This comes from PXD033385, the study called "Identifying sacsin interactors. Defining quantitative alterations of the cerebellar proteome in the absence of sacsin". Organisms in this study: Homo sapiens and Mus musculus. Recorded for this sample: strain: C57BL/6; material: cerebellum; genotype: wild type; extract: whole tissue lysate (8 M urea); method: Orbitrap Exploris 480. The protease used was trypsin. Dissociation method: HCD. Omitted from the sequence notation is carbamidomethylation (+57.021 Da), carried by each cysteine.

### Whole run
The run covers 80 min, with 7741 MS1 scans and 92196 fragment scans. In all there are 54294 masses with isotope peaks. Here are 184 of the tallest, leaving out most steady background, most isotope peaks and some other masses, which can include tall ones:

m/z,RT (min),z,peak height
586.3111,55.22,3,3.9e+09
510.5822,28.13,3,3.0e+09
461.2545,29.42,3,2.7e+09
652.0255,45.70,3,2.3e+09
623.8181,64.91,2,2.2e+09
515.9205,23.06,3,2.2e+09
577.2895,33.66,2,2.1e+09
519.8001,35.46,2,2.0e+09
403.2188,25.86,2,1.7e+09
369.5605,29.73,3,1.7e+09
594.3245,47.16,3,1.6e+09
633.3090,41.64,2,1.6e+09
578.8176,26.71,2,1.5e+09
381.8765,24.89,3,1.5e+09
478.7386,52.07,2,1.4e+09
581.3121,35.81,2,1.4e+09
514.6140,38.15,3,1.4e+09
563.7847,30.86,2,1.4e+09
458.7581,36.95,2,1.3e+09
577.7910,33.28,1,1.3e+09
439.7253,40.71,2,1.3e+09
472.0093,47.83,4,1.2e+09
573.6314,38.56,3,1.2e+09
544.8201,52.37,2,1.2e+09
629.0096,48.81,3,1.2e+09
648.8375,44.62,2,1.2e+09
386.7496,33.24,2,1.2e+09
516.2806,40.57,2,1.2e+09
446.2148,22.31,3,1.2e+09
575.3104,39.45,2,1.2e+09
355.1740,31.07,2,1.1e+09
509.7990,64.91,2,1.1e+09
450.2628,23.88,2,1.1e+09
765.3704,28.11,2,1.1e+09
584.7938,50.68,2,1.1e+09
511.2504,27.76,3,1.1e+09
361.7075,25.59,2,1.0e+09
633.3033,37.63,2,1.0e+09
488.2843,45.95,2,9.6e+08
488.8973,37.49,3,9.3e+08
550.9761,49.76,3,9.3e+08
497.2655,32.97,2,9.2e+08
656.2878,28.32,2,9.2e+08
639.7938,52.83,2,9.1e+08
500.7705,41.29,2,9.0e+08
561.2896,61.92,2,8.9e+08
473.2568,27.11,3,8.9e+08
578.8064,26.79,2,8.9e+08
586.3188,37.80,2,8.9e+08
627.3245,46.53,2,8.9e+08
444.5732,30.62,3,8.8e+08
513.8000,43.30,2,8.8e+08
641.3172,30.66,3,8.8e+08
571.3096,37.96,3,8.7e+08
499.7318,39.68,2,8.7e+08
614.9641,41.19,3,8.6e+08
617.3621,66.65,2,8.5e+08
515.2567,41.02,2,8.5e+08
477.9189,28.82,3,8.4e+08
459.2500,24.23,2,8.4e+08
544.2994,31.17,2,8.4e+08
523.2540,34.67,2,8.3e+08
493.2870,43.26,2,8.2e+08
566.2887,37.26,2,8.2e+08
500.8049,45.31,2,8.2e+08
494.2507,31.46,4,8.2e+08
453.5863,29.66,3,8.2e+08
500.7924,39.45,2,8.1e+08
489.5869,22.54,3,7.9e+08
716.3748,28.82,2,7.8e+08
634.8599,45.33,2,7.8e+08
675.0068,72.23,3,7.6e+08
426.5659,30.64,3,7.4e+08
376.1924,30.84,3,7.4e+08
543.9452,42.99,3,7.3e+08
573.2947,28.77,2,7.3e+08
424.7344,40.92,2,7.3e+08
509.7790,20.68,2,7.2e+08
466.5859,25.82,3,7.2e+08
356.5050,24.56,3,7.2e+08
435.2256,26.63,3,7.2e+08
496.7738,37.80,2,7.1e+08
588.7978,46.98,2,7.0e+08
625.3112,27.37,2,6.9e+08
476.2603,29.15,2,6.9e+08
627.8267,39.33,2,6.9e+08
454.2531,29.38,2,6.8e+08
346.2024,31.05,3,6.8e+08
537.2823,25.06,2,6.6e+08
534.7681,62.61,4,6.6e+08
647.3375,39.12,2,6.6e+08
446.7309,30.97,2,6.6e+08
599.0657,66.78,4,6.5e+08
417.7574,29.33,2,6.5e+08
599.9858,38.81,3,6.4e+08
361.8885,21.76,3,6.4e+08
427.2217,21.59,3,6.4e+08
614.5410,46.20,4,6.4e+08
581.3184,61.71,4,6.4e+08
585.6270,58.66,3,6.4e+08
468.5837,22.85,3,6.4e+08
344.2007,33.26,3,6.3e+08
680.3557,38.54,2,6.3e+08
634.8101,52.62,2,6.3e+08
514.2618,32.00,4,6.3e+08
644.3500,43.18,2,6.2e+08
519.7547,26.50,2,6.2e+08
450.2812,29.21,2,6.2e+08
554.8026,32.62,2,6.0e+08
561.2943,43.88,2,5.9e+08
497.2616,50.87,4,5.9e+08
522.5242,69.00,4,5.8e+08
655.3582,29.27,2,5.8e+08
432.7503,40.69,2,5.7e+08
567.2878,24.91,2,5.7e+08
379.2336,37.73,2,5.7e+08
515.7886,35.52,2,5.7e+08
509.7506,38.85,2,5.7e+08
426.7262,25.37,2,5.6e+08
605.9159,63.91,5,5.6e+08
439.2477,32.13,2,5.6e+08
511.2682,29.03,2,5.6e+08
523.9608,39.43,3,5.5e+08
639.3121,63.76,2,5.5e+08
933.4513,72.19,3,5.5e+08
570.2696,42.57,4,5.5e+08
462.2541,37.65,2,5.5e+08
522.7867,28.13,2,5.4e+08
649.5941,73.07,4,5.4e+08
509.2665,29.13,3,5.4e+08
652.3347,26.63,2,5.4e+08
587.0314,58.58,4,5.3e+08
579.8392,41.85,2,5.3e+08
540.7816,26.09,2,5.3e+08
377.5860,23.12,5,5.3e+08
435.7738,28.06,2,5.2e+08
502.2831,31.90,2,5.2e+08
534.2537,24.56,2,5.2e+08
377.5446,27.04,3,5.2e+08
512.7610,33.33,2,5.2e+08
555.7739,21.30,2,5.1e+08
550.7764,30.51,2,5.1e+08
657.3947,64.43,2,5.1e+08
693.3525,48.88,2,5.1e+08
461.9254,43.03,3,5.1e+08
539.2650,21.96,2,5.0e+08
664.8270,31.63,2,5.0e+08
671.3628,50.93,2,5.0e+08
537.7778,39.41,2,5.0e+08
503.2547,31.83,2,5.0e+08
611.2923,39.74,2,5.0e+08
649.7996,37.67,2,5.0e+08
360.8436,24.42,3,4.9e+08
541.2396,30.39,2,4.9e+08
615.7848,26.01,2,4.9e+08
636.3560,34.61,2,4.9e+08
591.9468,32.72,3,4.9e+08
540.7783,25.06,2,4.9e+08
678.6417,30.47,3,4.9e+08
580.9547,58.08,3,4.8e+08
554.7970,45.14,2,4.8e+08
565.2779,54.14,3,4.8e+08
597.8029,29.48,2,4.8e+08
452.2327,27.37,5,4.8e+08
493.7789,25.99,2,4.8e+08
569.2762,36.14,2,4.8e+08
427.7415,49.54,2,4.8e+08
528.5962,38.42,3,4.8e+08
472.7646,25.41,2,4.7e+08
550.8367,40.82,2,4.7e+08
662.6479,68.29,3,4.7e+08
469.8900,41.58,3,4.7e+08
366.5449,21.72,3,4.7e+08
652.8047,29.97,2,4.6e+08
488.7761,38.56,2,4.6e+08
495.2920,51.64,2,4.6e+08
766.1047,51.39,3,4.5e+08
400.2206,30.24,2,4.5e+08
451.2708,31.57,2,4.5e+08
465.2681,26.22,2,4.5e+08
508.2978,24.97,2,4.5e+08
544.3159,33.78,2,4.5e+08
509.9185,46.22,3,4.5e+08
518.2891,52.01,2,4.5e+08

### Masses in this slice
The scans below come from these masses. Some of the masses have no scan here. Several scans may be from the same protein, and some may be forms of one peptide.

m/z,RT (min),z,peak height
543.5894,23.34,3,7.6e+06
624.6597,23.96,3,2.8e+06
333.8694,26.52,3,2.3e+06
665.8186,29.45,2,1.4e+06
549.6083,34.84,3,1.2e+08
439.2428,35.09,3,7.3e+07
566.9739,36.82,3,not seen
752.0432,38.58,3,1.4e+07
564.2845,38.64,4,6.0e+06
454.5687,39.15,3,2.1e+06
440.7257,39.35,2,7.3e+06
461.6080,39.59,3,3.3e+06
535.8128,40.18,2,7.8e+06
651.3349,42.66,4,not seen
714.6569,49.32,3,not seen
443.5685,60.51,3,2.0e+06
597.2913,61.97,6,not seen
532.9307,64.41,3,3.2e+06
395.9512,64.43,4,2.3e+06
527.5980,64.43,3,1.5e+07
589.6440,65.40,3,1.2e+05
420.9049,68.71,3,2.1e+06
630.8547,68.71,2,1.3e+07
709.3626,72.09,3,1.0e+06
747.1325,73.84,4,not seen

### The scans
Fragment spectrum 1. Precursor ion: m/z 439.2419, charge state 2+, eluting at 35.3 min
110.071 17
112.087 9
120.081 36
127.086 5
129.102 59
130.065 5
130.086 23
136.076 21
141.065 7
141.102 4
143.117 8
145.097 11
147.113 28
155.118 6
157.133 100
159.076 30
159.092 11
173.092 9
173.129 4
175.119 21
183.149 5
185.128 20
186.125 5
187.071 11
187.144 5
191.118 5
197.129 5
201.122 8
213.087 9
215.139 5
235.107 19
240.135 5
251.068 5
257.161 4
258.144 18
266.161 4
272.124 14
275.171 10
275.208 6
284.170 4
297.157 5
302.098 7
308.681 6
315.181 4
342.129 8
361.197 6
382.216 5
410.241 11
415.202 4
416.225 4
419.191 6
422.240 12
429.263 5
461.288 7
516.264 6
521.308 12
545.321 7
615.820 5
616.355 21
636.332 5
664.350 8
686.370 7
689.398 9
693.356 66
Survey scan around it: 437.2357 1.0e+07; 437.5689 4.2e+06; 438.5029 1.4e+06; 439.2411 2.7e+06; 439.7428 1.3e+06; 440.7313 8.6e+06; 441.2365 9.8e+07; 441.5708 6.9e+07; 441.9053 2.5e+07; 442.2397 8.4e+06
Peak assignments: 147.113 y1 | 275.171 y2 | 422.240 y3 | 521.308 y4 | 636.332 y5 | 693.356 y6 | 185.128 b2 | 129.102 y1-H2O | 130.086 y1-NH3 | 257.161 y2-H2O | 258.144 y2-NH3 | 157.133 a2 | 272.124 internal GDV | 419.191 internal GDVF | 120.081 immonium F
Peptide: AIGDVFQK [almost certain]
Source protein: Protein phosphatase 1F (Ppm1f, Q8CGA0)

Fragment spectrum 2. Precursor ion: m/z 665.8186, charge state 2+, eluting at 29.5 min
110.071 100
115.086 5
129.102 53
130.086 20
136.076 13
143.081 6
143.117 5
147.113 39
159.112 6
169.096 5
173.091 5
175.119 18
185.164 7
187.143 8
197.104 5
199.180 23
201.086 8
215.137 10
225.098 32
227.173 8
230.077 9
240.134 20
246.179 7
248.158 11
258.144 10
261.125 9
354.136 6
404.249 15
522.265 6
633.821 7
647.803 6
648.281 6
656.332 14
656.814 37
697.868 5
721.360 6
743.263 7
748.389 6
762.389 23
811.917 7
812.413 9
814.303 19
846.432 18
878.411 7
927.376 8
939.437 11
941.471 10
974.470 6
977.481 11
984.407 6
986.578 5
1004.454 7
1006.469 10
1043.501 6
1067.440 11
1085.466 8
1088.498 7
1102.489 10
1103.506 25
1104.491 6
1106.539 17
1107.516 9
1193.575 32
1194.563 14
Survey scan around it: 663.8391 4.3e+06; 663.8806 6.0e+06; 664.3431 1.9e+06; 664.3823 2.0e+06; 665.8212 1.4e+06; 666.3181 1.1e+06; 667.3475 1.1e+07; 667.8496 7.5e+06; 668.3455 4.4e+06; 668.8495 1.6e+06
Peak assignments: 147.113 y1 | 246.179 y2 | 404.249 y4 | 977.481 y9 | 1106.539 y10 | 1193.575 y11 | 225.098 b2 | 354.136 b3 | 743.263 b6 | 814.303 b7 | 927.376 b8 | 984.407 b9 | 1085.466 b10 | 129.102 y1-H2O | 130.086 y1-NH3 | 1067.440 b10-H2O | 197.104 a2 | 656.814 prec-H2O++ | 173.091 internal EA-CO | 201.086 internal EA | 240.134 internal GTV-H2O | 258.144 internal GTV | 110.071 immonium H
Peptide: HSEMEEAIGTVK [almost certain]
Source protein: Serine/threonine-protein kinase MRCK beta (Cdc42bpb, Q7TT50)

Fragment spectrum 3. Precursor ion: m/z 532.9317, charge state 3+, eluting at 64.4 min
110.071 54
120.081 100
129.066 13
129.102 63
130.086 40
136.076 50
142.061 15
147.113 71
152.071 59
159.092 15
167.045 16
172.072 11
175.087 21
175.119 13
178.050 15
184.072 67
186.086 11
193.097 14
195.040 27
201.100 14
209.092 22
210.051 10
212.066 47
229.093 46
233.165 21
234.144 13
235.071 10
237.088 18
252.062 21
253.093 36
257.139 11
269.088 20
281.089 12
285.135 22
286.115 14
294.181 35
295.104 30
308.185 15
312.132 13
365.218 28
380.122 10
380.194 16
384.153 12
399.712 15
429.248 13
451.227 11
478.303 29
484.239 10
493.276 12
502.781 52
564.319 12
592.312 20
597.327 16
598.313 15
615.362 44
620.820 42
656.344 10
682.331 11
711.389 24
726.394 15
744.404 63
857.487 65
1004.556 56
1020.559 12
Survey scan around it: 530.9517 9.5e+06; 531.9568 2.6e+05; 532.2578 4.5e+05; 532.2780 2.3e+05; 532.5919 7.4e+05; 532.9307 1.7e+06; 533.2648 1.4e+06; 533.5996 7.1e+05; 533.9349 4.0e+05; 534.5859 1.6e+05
Peak assignments: nothing assigned
Peptide: none found

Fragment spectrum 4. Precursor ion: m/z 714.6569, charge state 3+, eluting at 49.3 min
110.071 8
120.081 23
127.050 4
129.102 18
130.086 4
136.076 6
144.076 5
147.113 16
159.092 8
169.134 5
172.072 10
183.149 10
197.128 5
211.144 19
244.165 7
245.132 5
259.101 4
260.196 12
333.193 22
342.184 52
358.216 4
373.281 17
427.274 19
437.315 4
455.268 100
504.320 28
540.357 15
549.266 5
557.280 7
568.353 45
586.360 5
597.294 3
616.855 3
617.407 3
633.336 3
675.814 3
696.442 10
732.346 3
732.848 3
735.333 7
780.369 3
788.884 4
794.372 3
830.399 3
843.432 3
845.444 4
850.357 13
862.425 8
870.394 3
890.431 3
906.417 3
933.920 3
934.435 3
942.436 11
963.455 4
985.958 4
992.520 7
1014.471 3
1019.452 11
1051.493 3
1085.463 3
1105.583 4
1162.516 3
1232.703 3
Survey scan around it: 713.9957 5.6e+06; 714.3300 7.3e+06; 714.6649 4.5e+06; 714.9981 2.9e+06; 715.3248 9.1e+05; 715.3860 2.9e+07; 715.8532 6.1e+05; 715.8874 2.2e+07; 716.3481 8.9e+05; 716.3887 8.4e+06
Peak assignments: 147.113 y1 | 333.193 y2 | 549.266 y4 | 735.333 y6 | 850.357 y7 | 963.455 y8 | 732.346 y12++ | 788.884 y13++ | 862.425 y14++ | 942.436 y15++ | 985.958 y16++ | 1014.471 y17++ | 172.072 b2 | 259.101 b3 | 129.102 y1-H2O | 130.086 y1-NH3 | 780.369 y13-NH3++ | 933.920 y15-NH3++ | 1162.516 b10-NH3 | 144.076 a2 | 120.081 immonium F | 159.092 immonium W | 732.848 y12++ M+1
Peptide: NGSCFLRTDQLDGETDWK [almost certain]
Source protein: Probable phospholipid-transporting ATPase IIA (Atp9a, O70228)

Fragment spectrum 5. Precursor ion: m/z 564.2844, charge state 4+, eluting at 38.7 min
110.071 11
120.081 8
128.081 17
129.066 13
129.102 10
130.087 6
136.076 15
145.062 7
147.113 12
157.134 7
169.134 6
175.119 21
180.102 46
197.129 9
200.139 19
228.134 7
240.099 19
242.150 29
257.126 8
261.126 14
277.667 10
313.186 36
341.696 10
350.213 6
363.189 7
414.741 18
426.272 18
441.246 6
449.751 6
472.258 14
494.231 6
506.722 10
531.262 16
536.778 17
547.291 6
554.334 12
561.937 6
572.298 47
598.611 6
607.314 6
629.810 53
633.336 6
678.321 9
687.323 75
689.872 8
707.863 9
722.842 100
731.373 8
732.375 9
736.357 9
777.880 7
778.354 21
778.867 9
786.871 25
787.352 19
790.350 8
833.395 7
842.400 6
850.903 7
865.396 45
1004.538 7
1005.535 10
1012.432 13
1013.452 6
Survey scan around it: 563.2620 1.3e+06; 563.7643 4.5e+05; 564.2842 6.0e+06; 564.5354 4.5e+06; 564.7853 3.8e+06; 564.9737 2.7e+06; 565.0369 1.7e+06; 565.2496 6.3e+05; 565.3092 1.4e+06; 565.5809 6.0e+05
Peak assignments: 175.119 y1 | 414.741 y7++ | 472.258 y8++ | 536.778 y9++ | 572.298 y10++ | 629.810 y11++ | 687.323 y12++ | 722.842 y13++ | 786.871 y14++ | 850.903 y15++ | 242.150 b2 | 313.186 b3 | 426.272 b4 | 554.334 b5 | 678.321 y12-H2O++ | 778.354 y14-NH3++ | 257.126 internal QQ | 441.246 internal QALQ
Peptide: IQALQQQADDAEDRAQGLQR [almost certain]
Source protein: Tropomyosin alpha-4 chain (Tpm4, Q6IRU2)

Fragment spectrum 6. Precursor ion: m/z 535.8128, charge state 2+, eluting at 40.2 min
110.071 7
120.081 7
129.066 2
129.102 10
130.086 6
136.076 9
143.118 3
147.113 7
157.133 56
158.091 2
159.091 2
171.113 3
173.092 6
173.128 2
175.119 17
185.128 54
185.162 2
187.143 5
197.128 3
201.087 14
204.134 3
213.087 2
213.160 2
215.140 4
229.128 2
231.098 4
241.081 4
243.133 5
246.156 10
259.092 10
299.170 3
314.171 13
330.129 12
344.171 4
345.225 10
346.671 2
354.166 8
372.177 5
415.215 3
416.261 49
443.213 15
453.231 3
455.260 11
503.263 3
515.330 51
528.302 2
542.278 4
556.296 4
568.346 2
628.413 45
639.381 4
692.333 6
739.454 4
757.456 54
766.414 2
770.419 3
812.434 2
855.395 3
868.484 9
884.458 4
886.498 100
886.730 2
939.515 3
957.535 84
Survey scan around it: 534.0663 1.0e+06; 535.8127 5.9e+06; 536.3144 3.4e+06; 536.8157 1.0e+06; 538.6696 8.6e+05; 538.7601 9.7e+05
Peak assignments: 175.119 y1 | 246.156 y2 | 345.225 y3 | 416.261 y4 | 515.330 y5 | 628.413 y6 | 757.456 y7 | 886.498 y8 | 957.535 y9 | 185.128 b2 | 314.171 b3 | 443.213 b4 | 556.296 b5 | 158.091 y1-NH3 | 229.128 y2-NH3 | 868.484 y8-H2O | 157.133 a2 | 415.215 a4 | 528.302 a5 | 143.118 internal VA-CO | 171.113 internal VA | 173.092 internal AE-CO | 201.087 internal AE | 213.160 internal LV | 215.140 internal EL-CO | 231.098 internal EE-CO | 241.081 internal EE-H2O | 243.133 internal EL | 259.092 internal EE | 330.129 internal AEE | 354.166 internal EEL-H2O | 372.177 internal EEL
Peptide: IAEELVAVAR [almost certain]
Source protein: Protein phosphatase 1F (Ppm1f, Q8CGA0)

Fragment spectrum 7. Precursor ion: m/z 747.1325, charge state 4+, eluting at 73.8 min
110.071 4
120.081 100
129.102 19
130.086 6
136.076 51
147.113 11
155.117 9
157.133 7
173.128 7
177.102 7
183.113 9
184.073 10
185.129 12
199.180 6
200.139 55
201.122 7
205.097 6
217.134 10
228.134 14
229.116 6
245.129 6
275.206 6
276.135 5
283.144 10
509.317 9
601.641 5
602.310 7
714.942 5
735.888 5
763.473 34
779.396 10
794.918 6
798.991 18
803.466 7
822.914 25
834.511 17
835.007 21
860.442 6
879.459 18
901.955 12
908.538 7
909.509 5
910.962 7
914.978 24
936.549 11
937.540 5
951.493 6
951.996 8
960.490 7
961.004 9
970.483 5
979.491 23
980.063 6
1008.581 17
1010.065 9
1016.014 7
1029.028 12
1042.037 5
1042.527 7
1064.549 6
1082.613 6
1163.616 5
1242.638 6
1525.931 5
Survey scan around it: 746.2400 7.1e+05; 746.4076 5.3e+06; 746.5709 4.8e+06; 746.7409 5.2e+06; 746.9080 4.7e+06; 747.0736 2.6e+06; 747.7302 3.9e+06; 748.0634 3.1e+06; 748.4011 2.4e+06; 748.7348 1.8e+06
Peak assignments: 147.113 y1 | 1242.638 b12 | 860.442 b16++ | 960.490 b18++ | 129.102 y1-H2O | 130.086 y1-NH3 | 794.918 y14-NH3++ | 951.493 b18-H2O++ | 951.996 b18-NH3++ | 199.180 a2 | 110.071 immonium H | 136.076 immonium Y
Peptide: LLEGLDLTCAVGHLLNEAVQAQNNTYK selected as M+1 [less likely]; else DVDGVTDINLGKLVRGDAPECFVSPLAK [less likely]
Source protein: Chaperonin-containing T-complex member BBS12 (Bbs12, Q5SUD9), if the peptide is right

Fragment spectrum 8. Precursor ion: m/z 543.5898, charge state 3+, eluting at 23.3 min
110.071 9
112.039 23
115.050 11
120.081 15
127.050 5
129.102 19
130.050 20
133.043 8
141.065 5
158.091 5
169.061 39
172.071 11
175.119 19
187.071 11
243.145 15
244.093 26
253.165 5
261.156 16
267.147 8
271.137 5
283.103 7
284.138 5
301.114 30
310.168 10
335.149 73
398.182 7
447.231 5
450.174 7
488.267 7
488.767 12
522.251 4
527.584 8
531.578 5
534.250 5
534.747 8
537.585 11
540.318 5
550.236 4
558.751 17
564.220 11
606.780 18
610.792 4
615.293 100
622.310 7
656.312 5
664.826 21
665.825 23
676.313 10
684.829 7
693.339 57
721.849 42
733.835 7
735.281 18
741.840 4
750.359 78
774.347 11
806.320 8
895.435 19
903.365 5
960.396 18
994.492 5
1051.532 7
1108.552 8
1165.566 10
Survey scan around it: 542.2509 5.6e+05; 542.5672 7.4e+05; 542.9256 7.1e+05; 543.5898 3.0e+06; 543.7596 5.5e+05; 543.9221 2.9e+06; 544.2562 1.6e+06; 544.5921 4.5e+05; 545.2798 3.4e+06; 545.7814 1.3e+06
Peak assignments: 175.119 y1 | 335.149 y2 | 450.174 y3 | 564.220 y4 | 735.281 y6 | 806.320 y7 | 903.365 y8 | 960.396 y9 | 558.751 y10++ | 615.293 y11++ | 664.826 y12++ | 693.339 y13++ | 721.849 y14++ | 750.359 y15++ | 130.050 b1 | 187.071 b2 | 244.093 b3 | 301.114 b4 | 158.091 y1-NH3 | 550.236 y10-NH3++ | 606.780 y11-NH3++ | 656.312 y12-NH3++ | 684.829 y13-NH3++ | 741.840 y15-NH3++ | 169.061 b2-H2O | 283.103 b4-H2O | 537.585 prec-H2O+++ | 115.050 internal GG | 172.071 internal GN | 271.137 internal GGGV | 133.043 immonium C(cam)
Peptide: [Acetyl]-SGGGVIRGPAGNNDCR [almost certain]
Source protein: Serine/arginine-rich splicing factor 1 (Srsf1, Q6PDM2)

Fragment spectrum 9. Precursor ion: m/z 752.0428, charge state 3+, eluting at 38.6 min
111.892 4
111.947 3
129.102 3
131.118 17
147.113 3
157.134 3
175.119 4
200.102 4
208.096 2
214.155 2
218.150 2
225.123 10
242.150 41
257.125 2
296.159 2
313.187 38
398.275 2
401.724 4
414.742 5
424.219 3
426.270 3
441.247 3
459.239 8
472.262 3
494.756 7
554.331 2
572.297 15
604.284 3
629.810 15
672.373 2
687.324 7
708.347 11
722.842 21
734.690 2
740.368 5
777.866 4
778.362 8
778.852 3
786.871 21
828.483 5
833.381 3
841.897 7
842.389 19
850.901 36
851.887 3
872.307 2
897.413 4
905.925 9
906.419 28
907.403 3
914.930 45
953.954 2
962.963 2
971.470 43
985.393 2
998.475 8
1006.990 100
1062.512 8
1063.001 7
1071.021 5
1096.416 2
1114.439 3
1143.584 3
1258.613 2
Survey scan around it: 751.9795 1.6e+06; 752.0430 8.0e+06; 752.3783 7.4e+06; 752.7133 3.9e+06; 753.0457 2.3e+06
Same neutral mass as scan 5, at another charge and at about the same time. Shared peaks include that scan's y1, y7++, y10++, y11++, y12++, y13++, y14++ and y15++.
Peak assignments: 175.119 y1 | 672.373 y6 | 828.483 y7 | 414.742 y7++ | 1143.584 y10 | 572.297 y10++ | 1258.613 y11 | 629.810 y11++ | 687.324 y12++ | 722.842 y13++ | 786.871 y14++ | 850.901 y15++ | 914.930 y16++ | 971.470 y17++ | 1006.990 y18++ | 1071.021 y19++ | 242.150 b2 | 313.187 b3 | 426.270 b4 | 554.331 b5 | 777.866 y14-H2O++ | 778.362 y14-NH3++ | 841.897 y15-H2O++ | 842.389 y15-NH3++ | 905.925 y16-H2O++ | 906.419 y16-NH3++ | 962.963 y17-NH3++ | 998.475 y18-NH3++ | 1062.512 y19-NH3++ | 225.123 b2-NH3 | 296.159 b3-NH3 | 214.155 a2 | 398.275 a4 | 200.102 internal QA | 257.125 internal QQ | 441.247 internal QALQ
Peptide: IQALQQQADDAEDRAQGLQR [almost certain]
Source protein: Tropomyosin alpha-4 chain (Tpm4, Q6IRU2)

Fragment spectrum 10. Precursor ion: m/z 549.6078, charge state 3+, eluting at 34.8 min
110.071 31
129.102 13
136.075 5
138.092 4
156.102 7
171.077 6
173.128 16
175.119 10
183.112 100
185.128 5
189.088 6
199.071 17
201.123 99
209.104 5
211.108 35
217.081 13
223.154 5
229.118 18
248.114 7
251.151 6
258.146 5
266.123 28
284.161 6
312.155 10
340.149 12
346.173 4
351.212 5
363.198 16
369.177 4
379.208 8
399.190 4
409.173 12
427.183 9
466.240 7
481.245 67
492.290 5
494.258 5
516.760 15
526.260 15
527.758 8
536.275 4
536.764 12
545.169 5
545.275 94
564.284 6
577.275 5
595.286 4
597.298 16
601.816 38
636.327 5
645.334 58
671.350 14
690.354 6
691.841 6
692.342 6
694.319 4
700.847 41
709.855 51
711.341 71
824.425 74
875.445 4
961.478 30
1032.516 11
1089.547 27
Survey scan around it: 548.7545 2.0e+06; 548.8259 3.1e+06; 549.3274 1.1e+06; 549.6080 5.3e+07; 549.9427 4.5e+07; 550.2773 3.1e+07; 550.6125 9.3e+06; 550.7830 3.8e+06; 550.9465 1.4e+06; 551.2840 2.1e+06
Peak assignments: 175.119 y1 | 363.198 y3 | 526.260 y4 | 597.298 y5 | 711.341 y6 | 824.425 y7 | 961.478 y8 | 481.245 y8++ | 1032.516 y9 | 516.760 y9++ | 1089.547 y10 | 545.275 y10++ | 601.816 y11++ | 645.334 y12++ | 709.855 y13++ | 229.118 b2 | 346.173 y3-NH3 | 694.319 y6-NH3 | 536.764 y10-NH3++ | 636.327 y12-H2O++ | 700.847 y13-H2O++ | 211.108 b2-H2O | 340.149 b3-H2O | 427.183 b4-H2O | 201.123 a2 | 171.077 internal ST-H2O | 189.088 internal ST | 199.071 internal ES-H2O | 209.104 internal AH | 217.081 internal ES | 223.154 internal HL-CO | 251.151 internal HL | 258.146 internal SIG | 266.123 internal GAH | 379.208 internal IGAH | 110.071 immonium H | 136.075 immonium Y
Peptide: EVESIGAHLNAYSTR [almost certain]
Source protein: Cytochrome b-c1 complex subunit 1, mitochondrial (Uqcrc1, Q9CZ13)

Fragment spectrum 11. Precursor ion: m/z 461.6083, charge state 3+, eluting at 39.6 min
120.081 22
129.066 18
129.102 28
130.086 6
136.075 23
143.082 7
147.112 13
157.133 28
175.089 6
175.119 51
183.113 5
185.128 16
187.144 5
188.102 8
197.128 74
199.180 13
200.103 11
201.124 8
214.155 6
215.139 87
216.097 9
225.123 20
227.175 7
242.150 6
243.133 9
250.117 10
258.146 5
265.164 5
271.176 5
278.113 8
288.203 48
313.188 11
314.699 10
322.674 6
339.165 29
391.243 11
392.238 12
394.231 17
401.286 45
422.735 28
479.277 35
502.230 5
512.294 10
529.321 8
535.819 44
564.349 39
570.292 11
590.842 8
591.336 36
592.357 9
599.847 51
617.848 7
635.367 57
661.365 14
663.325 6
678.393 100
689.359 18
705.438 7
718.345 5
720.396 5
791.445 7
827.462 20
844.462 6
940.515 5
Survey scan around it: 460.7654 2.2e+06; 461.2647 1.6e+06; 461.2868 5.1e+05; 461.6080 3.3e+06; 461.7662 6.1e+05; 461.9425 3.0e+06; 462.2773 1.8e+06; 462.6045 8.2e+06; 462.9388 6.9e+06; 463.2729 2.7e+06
Peak assignments: 175.119 y1 | 529.321 y4 | 265.164 y4++ | 314.699 y5++ | 844.462 y7 | 422.735 y7++ | 479.277 y8++ | 535.819 y9++ | 599.847 y10++ | 635.367 y11++ | 185.128 b2 | 313.188 b3 | 512.294 y4-NH3 | 940.515 y8-NH3 | 590.842 y10-H2O++ | 591.336 y10-NH3++ | 157.133 a2
Peptide: LAQLLSEVPTRR [almost certain]
Source protein: UPF0606 protein KIAA1549 (Kiaa1549, Q68FD9)

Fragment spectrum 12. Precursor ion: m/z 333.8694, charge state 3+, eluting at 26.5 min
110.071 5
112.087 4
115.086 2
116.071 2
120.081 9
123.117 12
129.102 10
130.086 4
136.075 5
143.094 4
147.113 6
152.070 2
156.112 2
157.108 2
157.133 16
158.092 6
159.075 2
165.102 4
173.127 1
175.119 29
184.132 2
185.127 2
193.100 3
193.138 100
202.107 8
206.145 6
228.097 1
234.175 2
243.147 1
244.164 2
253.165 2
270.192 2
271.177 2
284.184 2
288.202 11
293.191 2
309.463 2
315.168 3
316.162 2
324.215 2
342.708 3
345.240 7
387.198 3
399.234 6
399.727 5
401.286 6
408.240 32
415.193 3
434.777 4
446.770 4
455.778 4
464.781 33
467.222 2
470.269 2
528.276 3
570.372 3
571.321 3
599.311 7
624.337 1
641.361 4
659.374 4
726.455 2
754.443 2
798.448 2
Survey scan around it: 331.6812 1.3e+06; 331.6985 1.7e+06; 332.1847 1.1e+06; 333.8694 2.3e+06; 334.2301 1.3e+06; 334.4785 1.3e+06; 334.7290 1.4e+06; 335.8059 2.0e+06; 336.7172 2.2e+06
Peak assignments: 175.119 y1 | 288.202 y2 | 401.286 y3 | 659.374 y5 | 408.240 y6++ | 464.781 y7++ | 185.127 b2 | 470.269 b4 | 599.311 b5 | 157.108 y1-H2O | 158.092 y1-NH3 | 270.192 y2-H2O | 271.177 y2-NH3 | 641.361 y5-H2O | 798.448 y6-NH3 | 399.234 y6-H2O++ | 399.727 y6-NH3++ | 455.778 y7-H2O++ | 157.133 a2 | 571.321 a5 | 415.193 internal REE | 528.276 internal IREE | 112.087 immonium R-NH3
Peptide: AIREELLR [almost certain]
Source protein: UPF0606 protein KIAA1549 (Kiaa1549, Q68FD9)

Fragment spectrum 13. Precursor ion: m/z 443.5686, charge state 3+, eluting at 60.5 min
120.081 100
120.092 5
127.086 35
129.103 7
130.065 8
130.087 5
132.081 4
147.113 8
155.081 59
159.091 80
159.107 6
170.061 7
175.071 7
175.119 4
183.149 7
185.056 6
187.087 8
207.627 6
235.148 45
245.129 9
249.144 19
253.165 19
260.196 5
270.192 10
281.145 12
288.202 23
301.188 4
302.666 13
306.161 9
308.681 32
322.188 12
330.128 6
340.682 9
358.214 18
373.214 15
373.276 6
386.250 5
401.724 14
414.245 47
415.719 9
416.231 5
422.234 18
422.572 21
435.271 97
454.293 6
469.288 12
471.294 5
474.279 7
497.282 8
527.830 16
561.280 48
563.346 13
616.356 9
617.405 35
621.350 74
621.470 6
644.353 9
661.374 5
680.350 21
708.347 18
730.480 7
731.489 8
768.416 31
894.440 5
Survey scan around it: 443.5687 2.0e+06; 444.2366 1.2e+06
Peak assignments: 322.188 y2 | 435.271 y3 | 621.350 y4 | 768.416 y5 | 270.192 b2 | 414.245 b4 | 207.627 b4++ | 561.280 b5 | 281.145 b5++ | 708.347 b6 | 894.440 b7 | 302.666 y4-NH3++ | 253.165 b2-NH3 | 127.086 b2-NH3++ | 497.282 b5-CH4SO | 644.353 b6-CH4SO | 386.250 a4 | 680.350 a6 | 422.234 prec-CH4SO+++ | 120.081 immonium F | 159.091 immonium W | 422.572 prec-CH4SO+++ M+1
Peptide: IRSGM[Oxidation]FWLRF [almost certain]
Source protein: Cytochrome b-c1 complex subunit 1, mitochondrial (Uqcrc1, Q9CZ13)

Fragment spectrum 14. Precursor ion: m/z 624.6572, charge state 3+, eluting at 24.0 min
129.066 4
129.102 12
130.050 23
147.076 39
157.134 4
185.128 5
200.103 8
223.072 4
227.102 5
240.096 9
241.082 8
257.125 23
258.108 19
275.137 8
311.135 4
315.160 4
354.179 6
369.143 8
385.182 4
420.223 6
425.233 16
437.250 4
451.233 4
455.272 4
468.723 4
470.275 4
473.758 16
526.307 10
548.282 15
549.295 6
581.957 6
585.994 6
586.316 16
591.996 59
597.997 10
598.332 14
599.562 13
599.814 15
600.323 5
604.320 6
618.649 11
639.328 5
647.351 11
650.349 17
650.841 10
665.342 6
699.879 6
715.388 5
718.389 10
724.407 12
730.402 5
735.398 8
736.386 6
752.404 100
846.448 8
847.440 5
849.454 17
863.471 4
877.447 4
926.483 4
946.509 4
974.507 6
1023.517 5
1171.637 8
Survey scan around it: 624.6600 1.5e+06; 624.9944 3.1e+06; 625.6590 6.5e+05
Peak assignments: 147.076 y1 | 275.137 y2 | 926.483 y8 | 1023.517 y9 | 185.128 b2 | 455.272 b4 | 526.307 b5 | 752.404 b7 | 849.454 b8 | 425.233 b8++ | 946.509 b9 | 473.758 b9++ | 1171.637 b11 | 586.316 b11++ | 650.349 b12++ | 699.879 b13++ | 735.398 b14++ | 129.066 y1-H2O | 130.050 y1-NH3 | 257.125 y2-H2O | 258.108 y2-NH3 | 385.182 y3-H2O | 157.134 a2 | 724.407 a7 | 618.649 prec-H2O+++ | 200.103 internal AQ | 227.102 internal PE | 354.179 internal PQQ | 420.223 internal PPPQ | 451.233 internal PPQQ | 548.282 internal PPPQQ | 647.351 internal PPPQQV
Peptide: LANRAPEPPPQQVAQQQ [highly likely]
Source protein: Chromodomain-helicase-DNA-binding protein 4 (Chd4, Q6PDQ2)

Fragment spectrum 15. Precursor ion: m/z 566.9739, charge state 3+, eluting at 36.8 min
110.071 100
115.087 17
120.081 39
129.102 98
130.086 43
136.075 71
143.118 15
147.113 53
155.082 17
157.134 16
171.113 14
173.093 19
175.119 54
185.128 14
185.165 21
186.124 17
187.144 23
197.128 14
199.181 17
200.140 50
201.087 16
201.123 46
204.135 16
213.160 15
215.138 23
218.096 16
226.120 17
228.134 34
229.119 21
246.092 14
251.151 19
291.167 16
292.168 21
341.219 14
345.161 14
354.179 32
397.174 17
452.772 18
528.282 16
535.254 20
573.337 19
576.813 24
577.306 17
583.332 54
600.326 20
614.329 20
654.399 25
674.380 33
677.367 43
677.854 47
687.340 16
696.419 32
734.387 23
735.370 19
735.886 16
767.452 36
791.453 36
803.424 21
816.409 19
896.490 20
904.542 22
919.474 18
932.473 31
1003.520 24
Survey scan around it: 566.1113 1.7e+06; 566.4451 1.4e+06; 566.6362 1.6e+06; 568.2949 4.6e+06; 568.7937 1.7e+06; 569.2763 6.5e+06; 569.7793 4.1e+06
Peak assignments: 147.113 y1 | 573.337 y5 | 674.380 y6 | 803.424 y7 | 932.473 y8 | 1003.520 y9 | 583.332 b5 | 292.168 b5++ | 696.419 b6 | 767.452 b7 | 896.490 b8 | 129.102 y1-H2O | 130.086 y1-NH3
Peptide: QRVQALAEETAQNLK [almost certain]
Source protein: Exocyst complex component 8 (Exoc8, Q6PGF7)

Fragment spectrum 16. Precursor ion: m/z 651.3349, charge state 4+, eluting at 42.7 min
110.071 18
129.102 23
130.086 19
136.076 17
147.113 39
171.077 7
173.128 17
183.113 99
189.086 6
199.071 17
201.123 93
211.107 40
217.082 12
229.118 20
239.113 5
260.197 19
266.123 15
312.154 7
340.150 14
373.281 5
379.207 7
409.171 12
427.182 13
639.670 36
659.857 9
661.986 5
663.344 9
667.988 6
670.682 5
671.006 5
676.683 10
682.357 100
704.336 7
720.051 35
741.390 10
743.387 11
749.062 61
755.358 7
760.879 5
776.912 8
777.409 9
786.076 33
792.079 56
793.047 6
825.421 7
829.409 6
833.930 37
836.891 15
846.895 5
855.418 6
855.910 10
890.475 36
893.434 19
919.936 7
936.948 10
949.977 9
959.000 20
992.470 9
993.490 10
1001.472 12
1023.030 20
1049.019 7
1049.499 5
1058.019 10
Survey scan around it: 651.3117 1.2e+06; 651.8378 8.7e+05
Relative to scan 10, this peptide measures about 955.51 Da heavier. The peaks in common include scan 10's b2. Moved by the same mass, divided by the ion's charge: scan 10's y8++ to 959.000 (y16++ here), y10++ to 1023.030 (y18++ here).
Peak assignments: 147.113 y1 | 260.197 y2 | 373.281 y3 | 659.857 y11++ | 741.390 y12++ | 776.912 y13++ | 833.930 y14++ | 890.475 y15++ | 959.000 y16++ | 639.670 y16+++ | 663.344 y17+++ | 1023.030 y18++ | 682.357 y18+++ | 720.051 y19+++ | 749.062 y20+++ | 792.079 y21+++ | 229.118 b2 | 129.102 y1-H2O | 130.086 y1-NH3 | 825.421 y14-NH3++ | 211.107 b2-H2O | 340.150 b3-H2O | 427.182 b4-H2O | 201.123 a2 | 171.077 internal ST-H2O | 189.086 internal ST | 199.071 internal ES-H2O | 217.082 internal ES | 239.113 internal HT | 266.123 internal GAH | 379.207 internal IGAH | 110.071 immonium H | 136.076 immonium Y | 777.409 y13++ M+1
Peptide: EVESIGAHLNAYSTREHTAYLIK [almost certain]
Source protein: Cytochrome b-c1 complex subunit 1, mitochondrial (Uqcrc1, Q9CZ13)

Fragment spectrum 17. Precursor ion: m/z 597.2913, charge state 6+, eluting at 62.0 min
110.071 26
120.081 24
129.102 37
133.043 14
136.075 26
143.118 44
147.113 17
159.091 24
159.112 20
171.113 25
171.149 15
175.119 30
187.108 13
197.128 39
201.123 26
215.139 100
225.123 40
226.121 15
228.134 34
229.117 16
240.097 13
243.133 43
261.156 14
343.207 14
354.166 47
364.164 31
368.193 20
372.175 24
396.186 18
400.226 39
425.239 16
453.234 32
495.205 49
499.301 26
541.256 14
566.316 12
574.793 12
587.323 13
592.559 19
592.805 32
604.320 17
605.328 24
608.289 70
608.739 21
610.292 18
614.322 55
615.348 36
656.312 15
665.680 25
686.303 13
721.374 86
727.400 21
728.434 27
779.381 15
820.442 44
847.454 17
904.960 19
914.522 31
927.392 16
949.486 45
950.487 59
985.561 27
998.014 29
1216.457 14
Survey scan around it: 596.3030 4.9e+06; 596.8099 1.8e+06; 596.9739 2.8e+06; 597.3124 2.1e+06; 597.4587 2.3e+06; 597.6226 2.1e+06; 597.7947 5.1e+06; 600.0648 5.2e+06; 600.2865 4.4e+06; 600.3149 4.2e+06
Peak assignments: 147.113 y1 | 615.348 y5 | 728.434 y6 | 914.522 y7 | 985.561 y8 | 847.454 y14++ | 904.960 y15++ | 998.014 y17++ | 665.680 y17+++ | 927.392 b8 | 1216.457 b10 | 608.739 b10++ | 129.102 y1-H2O | 110.071 immonium H | 120.081 immonium F | 133.043 immonium C(cam) | 159.091 immonium W
Peptide: ANEFHDVNCEVVAVSVDSHFSHLAWINTPRK [highly likely]
Source protein: Thioredoxin-dependent peroxide reductase, mitochondrial (Prdx3, P20108)

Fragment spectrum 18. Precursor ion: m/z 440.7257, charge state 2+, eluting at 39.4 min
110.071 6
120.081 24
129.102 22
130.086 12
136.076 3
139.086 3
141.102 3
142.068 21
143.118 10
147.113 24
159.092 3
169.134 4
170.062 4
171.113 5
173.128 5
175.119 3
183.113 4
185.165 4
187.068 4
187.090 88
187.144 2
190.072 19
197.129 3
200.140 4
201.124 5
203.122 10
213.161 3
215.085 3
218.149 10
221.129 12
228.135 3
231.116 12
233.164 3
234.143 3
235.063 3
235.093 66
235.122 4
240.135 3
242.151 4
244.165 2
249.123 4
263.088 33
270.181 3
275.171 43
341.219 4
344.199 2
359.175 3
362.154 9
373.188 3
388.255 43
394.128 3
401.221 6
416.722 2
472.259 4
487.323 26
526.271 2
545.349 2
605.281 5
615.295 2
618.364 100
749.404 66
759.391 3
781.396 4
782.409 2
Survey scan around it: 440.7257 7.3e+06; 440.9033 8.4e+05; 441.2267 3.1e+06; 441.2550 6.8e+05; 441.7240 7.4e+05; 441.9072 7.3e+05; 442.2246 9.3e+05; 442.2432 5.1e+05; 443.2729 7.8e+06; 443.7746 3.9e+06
Peak assignments: 147.113 y1 | 218.149 y2 | 275.171 y3 | 388.255 y4 | 487.323 y5 | 244.165 y5++ | 618.364 y6 | 749.404 y7 | 263.088 b2 | 394.128 b3 | 129.102 y1-H2O | 130.086 y1-NH3 | 200.140 y2-H2O | 201.124 y2-NH3 | 235.093 a2 | 143.118 internal LG-CO | 171.113 internal LG | 185.165 internal VL-CO | 203.122 internal MV-CO | 213.161 internal VL | 231.116 internal MV | 242.151 internal LGA | 270.181 internal VLG | 341.219 internal VLGA | 344.199 internal MVL | 362.154 internal MMV | 401.221 internal MVLG
Peptide: MMMVLGAK [almost certain]
Source protein: Chromodomain-helicase-DNA-binding protein 4 (Chd4, Q6PDQ2)

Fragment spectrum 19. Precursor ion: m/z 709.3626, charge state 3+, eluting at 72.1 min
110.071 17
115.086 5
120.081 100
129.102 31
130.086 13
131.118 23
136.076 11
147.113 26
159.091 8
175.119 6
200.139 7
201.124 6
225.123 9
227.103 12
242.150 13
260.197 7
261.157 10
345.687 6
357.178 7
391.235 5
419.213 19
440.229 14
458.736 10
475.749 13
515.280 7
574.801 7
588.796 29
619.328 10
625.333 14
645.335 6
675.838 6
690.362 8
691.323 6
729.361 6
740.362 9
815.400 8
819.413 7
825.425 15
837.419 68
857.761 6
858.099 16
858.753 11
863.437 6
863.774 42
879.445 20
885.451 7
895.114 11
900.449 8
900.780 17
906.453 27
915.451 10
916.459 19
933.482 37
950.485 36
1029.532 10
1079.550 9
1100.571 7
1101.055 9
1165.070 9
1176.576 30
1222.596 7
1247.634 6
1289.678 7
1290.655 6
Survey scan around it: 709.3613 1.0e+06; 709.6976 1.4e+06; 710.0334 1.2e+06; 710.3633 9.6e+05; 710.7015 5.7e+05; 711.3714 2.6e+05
Peak assignments: 147.113 y1 | 260.197 y2 | 391.235 y3 | 625.333 y5 | 740.362 y6 | 837.419 y7 | 419.213 y7++ | 1079.550 y9 | 1247.634 y11 | 933.482 y16++ | 879.445 b7 | 440.229 b7++ | 950.485 b8 | 475.749 b8++ | 1176.576 b10 | 588.796 b10++ | 1289.678 b11 | 645.335 b11++ | 129.102 y1-H2O | 130.086 y1-NH3 | 819.413 y7-H2O | 729.361 y13-H2O++ | 1029.532 b9-H2O | 227.103 internal PE | 619.328 internal PHRLD | 110.071 immonium H | 120.081 immonium F
Peptide: [Acetyl]-AFPHRLDAPELPDFSMLK [almost certain]
Source protein: Vacuolar protein sorting-associated protein 33B (Vps33b, P59016)

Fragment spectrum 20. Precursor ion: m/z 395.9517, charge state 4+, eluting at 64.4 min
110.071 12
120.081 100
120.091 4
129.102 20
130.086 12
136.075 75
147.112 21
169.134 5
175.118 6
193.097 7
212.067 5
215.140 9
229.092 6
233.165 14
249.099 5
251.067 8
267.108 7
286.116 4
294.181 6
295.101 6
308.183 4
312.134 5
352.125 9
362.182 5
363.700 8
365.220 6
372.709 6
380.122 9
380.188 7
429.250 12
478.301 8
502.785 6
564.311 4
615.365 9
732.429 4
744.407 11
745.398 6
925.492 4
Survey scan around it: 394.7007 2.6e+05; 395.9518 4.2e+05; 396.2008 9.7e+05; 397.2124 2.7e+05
Peak assignments: 147.112 y1 | 294.181 y2 | 365.220 y3 | 478.301 y4 | 615.365 y5 | 308.183 y5++ | 744.407 y6 | 372.709 y6++ | 429.250 y7++ | 502.785 y8++ | 229.092 b2 | 286.116 b3 | 129.102 y1-H2O | 130.086 y1-NH3 | 363.700 y6-H2O++ | 212.067 b2-NH3 | 249.099 internal EH-H2O | 267.108 internal EH | 110.071 immonium H | 120.081 immonium F | 136.075 immonium Y
Peptide: NNGAGYFLEHLAFK [almost certain]
Source protein: Cytochrome b-c1 complex subunit 1, mitochondrial (Uqcrc1, Q9CZ13)

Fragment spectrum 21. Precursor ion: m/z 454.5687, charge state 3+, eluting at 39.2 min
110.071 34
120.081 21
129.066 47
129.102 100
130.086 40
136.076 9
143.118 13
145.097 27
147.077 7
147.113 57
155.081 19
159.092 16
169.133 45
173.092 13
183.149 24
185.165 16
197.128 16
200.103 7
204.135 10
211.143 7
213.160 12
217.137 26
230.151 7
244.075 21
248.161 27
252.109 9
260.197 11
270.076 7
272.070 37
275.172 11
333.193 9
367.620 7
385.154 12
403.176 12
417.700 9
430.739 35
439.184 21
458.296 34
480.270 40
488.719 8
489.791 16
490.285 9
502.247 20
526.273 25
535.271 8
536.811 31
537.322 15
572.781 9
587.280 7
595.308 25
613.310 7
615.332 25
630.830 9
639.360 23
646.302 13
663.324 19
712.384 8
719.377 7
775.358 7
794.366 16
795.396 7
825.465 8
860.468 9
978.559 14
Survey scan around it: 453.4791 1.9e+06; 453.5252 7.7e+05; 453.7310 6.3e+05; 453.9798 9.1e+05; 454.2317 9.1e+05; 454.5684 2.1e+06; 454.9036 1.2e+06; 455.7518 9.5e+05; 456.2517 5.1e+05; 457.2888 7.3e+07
Peak assignments: 147.113 y1 | 248.161 y2 | 458.296 y4 | 860.468 y7 | 430.739 y7++ | 480.270 y8++ | 536.811 y9++ | 129.102 y1-H2O | 130.086 y1-NH3 | 230.151 y2-H2O | 272.070 b2-H2O | 385.154 b3-H2O | 403.176 internal MRD | 502.247 internal VMRD
Peptide: ECLVMRDPLTK [almost certain]
Source protein: RNA-binding protein Musashi homolog 1 (Msi1, Q61474)

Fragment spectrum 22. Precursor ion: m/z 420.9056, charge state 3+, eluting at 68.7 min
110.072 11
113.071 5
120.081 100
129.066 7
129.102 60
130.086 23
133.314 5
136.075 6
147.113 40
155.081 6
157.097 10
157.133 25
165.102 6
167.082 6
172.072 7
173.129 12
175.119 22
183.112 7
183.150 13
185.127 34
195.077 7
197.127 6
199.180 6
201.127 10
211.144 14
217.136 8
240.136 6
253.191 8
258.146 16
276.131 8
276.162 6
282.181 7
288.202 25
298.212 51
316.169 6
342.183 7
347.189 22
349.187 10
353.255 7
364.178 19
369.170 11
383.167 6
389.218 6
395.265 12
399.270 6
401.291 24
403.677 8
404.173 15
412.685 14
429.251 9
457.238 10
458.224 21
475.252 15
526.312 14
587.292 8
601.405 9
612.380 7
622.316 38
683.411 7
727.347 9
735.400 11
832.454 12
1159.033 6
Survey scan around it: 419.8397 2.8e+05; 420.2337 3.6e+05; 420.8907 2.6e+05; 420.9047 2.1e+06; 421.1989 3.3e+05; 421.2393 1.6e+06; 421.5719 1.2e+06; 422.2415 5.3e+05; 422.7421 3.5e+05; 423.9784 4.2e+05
Peak assignments: 147.113 y1 | 347.189 y3 | 475.252 y4 | 622.316 y5 | 735.400 y6 | 832.454 y7 | 185.127 b2 | 298.212 b3 | 429.251 b4 | 526.312 b5 | 129.102 y1-H2O | 130.086 y1-NH3 | 258.146 y2-H2O | 457.238 y4-H2O | 458.224 y4-NH3 | 157.133 a2 | 183.150 internal PL-CO | 211.144 internal PL | 276.131 internal FQ | 316.169 internal ALM | 342.183 internal LMP | 389.218 internal LFQ | 120.081 immonium F
Peptide: IALMPLFQAEK [almost certain]
Source protein: NADH dehydrogenase [ubiquinone] 1 alpha subcomplex subunit 13 (Ndufa13, Q9ERS2)

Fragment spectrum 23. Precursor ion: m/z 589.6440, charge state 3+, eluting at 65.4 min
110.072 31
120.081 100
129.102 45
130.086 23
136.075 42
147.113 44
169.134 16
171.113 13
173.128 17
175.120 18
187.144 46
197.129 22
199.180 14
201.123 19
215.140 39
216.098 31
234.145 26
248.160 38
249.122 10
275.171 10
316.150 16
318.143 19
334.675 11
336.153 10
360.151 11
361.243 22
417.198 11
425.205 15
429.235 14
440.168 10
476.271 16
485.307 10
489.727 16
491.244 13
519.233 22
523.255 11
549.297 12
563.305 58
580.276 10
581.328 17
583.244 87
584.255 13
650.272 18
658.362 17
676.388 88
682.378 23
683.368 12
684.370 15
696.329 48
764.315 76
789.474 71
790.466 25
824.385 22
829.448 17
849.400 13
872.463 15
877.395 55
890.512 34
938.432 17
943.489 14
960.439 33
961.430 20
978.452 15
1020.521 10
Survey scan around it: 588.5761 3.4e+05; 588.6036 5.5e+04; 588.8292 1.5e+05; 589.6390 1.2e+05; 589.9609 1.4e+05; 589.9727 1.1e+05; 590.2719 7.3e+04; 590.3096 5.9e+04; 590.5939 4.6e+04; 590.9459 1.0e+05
Peak assignments: 147.113 y1 | 248.160 y2 | 361.243 y3 | 476.271 y4 | 563.305 y5 | 676.388 y6 | 789.474 y7 | 890.512 y8 | 519.233 b6 | 650.272 b7 | 764.315 b8 | 877.395 b9 | 978.452 b10 | 489.727 b10++ | 129.102 y1-H2O | 130.086 y1-NH3 | 684.370 y12-H2O++ | 960.439 b10-H2O | 961.430 b10-NH3 | 849.400 a9 | 171.113 internal GL | 173.128 internal LS-CO | 187.144 internal IT-CO | 197.129 internal IT-H2O | 201.123 internal LS | 215.140 internal IT | 316.150 internal LSD | 417.198 internal SDIT | 429.235 internal LLSD | 110.072 immonium H
Peptide: N[Ammonia-loss]GGLGHMNITLLSDITK [less likely]
Source protein: Thioredoxin-dependent peroxide reductase, mitochondrial (Prdx3, P20108), if the peptide is right

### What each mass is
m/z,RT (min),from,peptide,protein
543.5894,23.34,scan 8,[Acetyl]-SGGGVIRGPAGNNDCR,Srsf1
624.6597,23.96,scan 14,LANRAPEPPPQQVAQQQ,Chd4
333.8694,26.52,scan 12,AIREELLR,Kiaa1549
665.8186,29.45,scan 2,HSEMEEAIGTVK,Cdc42bpb
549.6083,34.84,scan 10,EVESIGAHLNAYSTR,Uqcrc1
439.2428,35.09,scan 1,AIGDVFQK,Ppm1f
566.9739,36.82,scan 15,QRVQALAEETAQNLK,Exoc8
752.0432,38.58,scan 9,IQALQQQADDAEDRAQGLQR,Tpm4
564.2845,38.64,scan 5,IQALQQQADDAEDRAQGLQR,Tpm4
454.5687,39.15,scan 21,ECLVMRDPLTK,Msi1
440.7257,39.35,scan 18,MMMVLGAK,Chd4
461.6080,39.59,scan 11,LAQLLSEVPTRR,Kiaa1549
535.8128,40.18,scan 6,IAEELVAVAR,Ppm1f
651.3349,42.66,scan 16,EVESIGAHLNAYSTREHTAYLIK,Uqcrc1
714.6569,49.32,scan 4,NGSCFLRTDQLDGETDWK,Atp9a
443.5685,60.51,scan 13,IRSGM[Oxidation]FWLRF,Uqcrc1
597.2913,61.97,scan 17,ANEFHDVNCEVVAVSVDSHFSHLAWINTPRK,Prdx3
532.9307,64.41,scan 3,no label,-
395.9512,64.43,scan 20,NNGAGYFLEHLAFK,Uqcrc1
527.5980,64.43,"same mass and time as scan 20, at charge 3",NNGAGYFLEHLAFK,Uqcrc1
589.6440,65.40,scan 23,N[Ammonia-loss]GGLGHMNITLLSDITK (only a guess),"Prdx3, if the peptide is right"
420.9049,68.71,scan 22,IALMPLFQAEK,Ndufa13
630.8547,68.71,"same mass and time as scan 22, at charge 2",IALMPLFQAEK,Ndufa13
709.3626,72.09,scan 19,[Acetyl]-AFPHRLDAPELPDFSMLK,Vps33b
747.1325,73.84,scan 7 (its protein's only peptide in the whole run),LLEGLDLTCAVGHLLNEAVQAQNNTYK selected as M+1 (only a guess),"Bbs12, if the peptide is right (rests on one peptide)"

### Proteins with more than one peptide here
- Scans 1 and 6: 2 peptides of Protein phosphatase 1F (Ppm1f, Q8CGA0). These scans cover residues 324-331 and 386-395 of its 452 residues.
- Scans 10, 13, 16 and 20: 4 peptides of Cytochrome b-c1 complex subunit 1, mitochondrial (Uqcrc1, Q9CZ13). These scans cover residues 86-99, 112-134 and 471-480 of its 480 residues.
- Scans 11 and 12: 2 peptides of UPF0606 protein KIAA1549 (Kiaa1549, Q68FD9). These scans cover residues 1185-1196 and 1920-1927 of its 1940 residues.
- Scans 14 and 18: 2 peptides of Chromodomain-helicase-DNA-binding protein 4 (Chd4, Q6PDQ2). These scans cover residues 194-201 and 1899-1915 of its 1915 residues.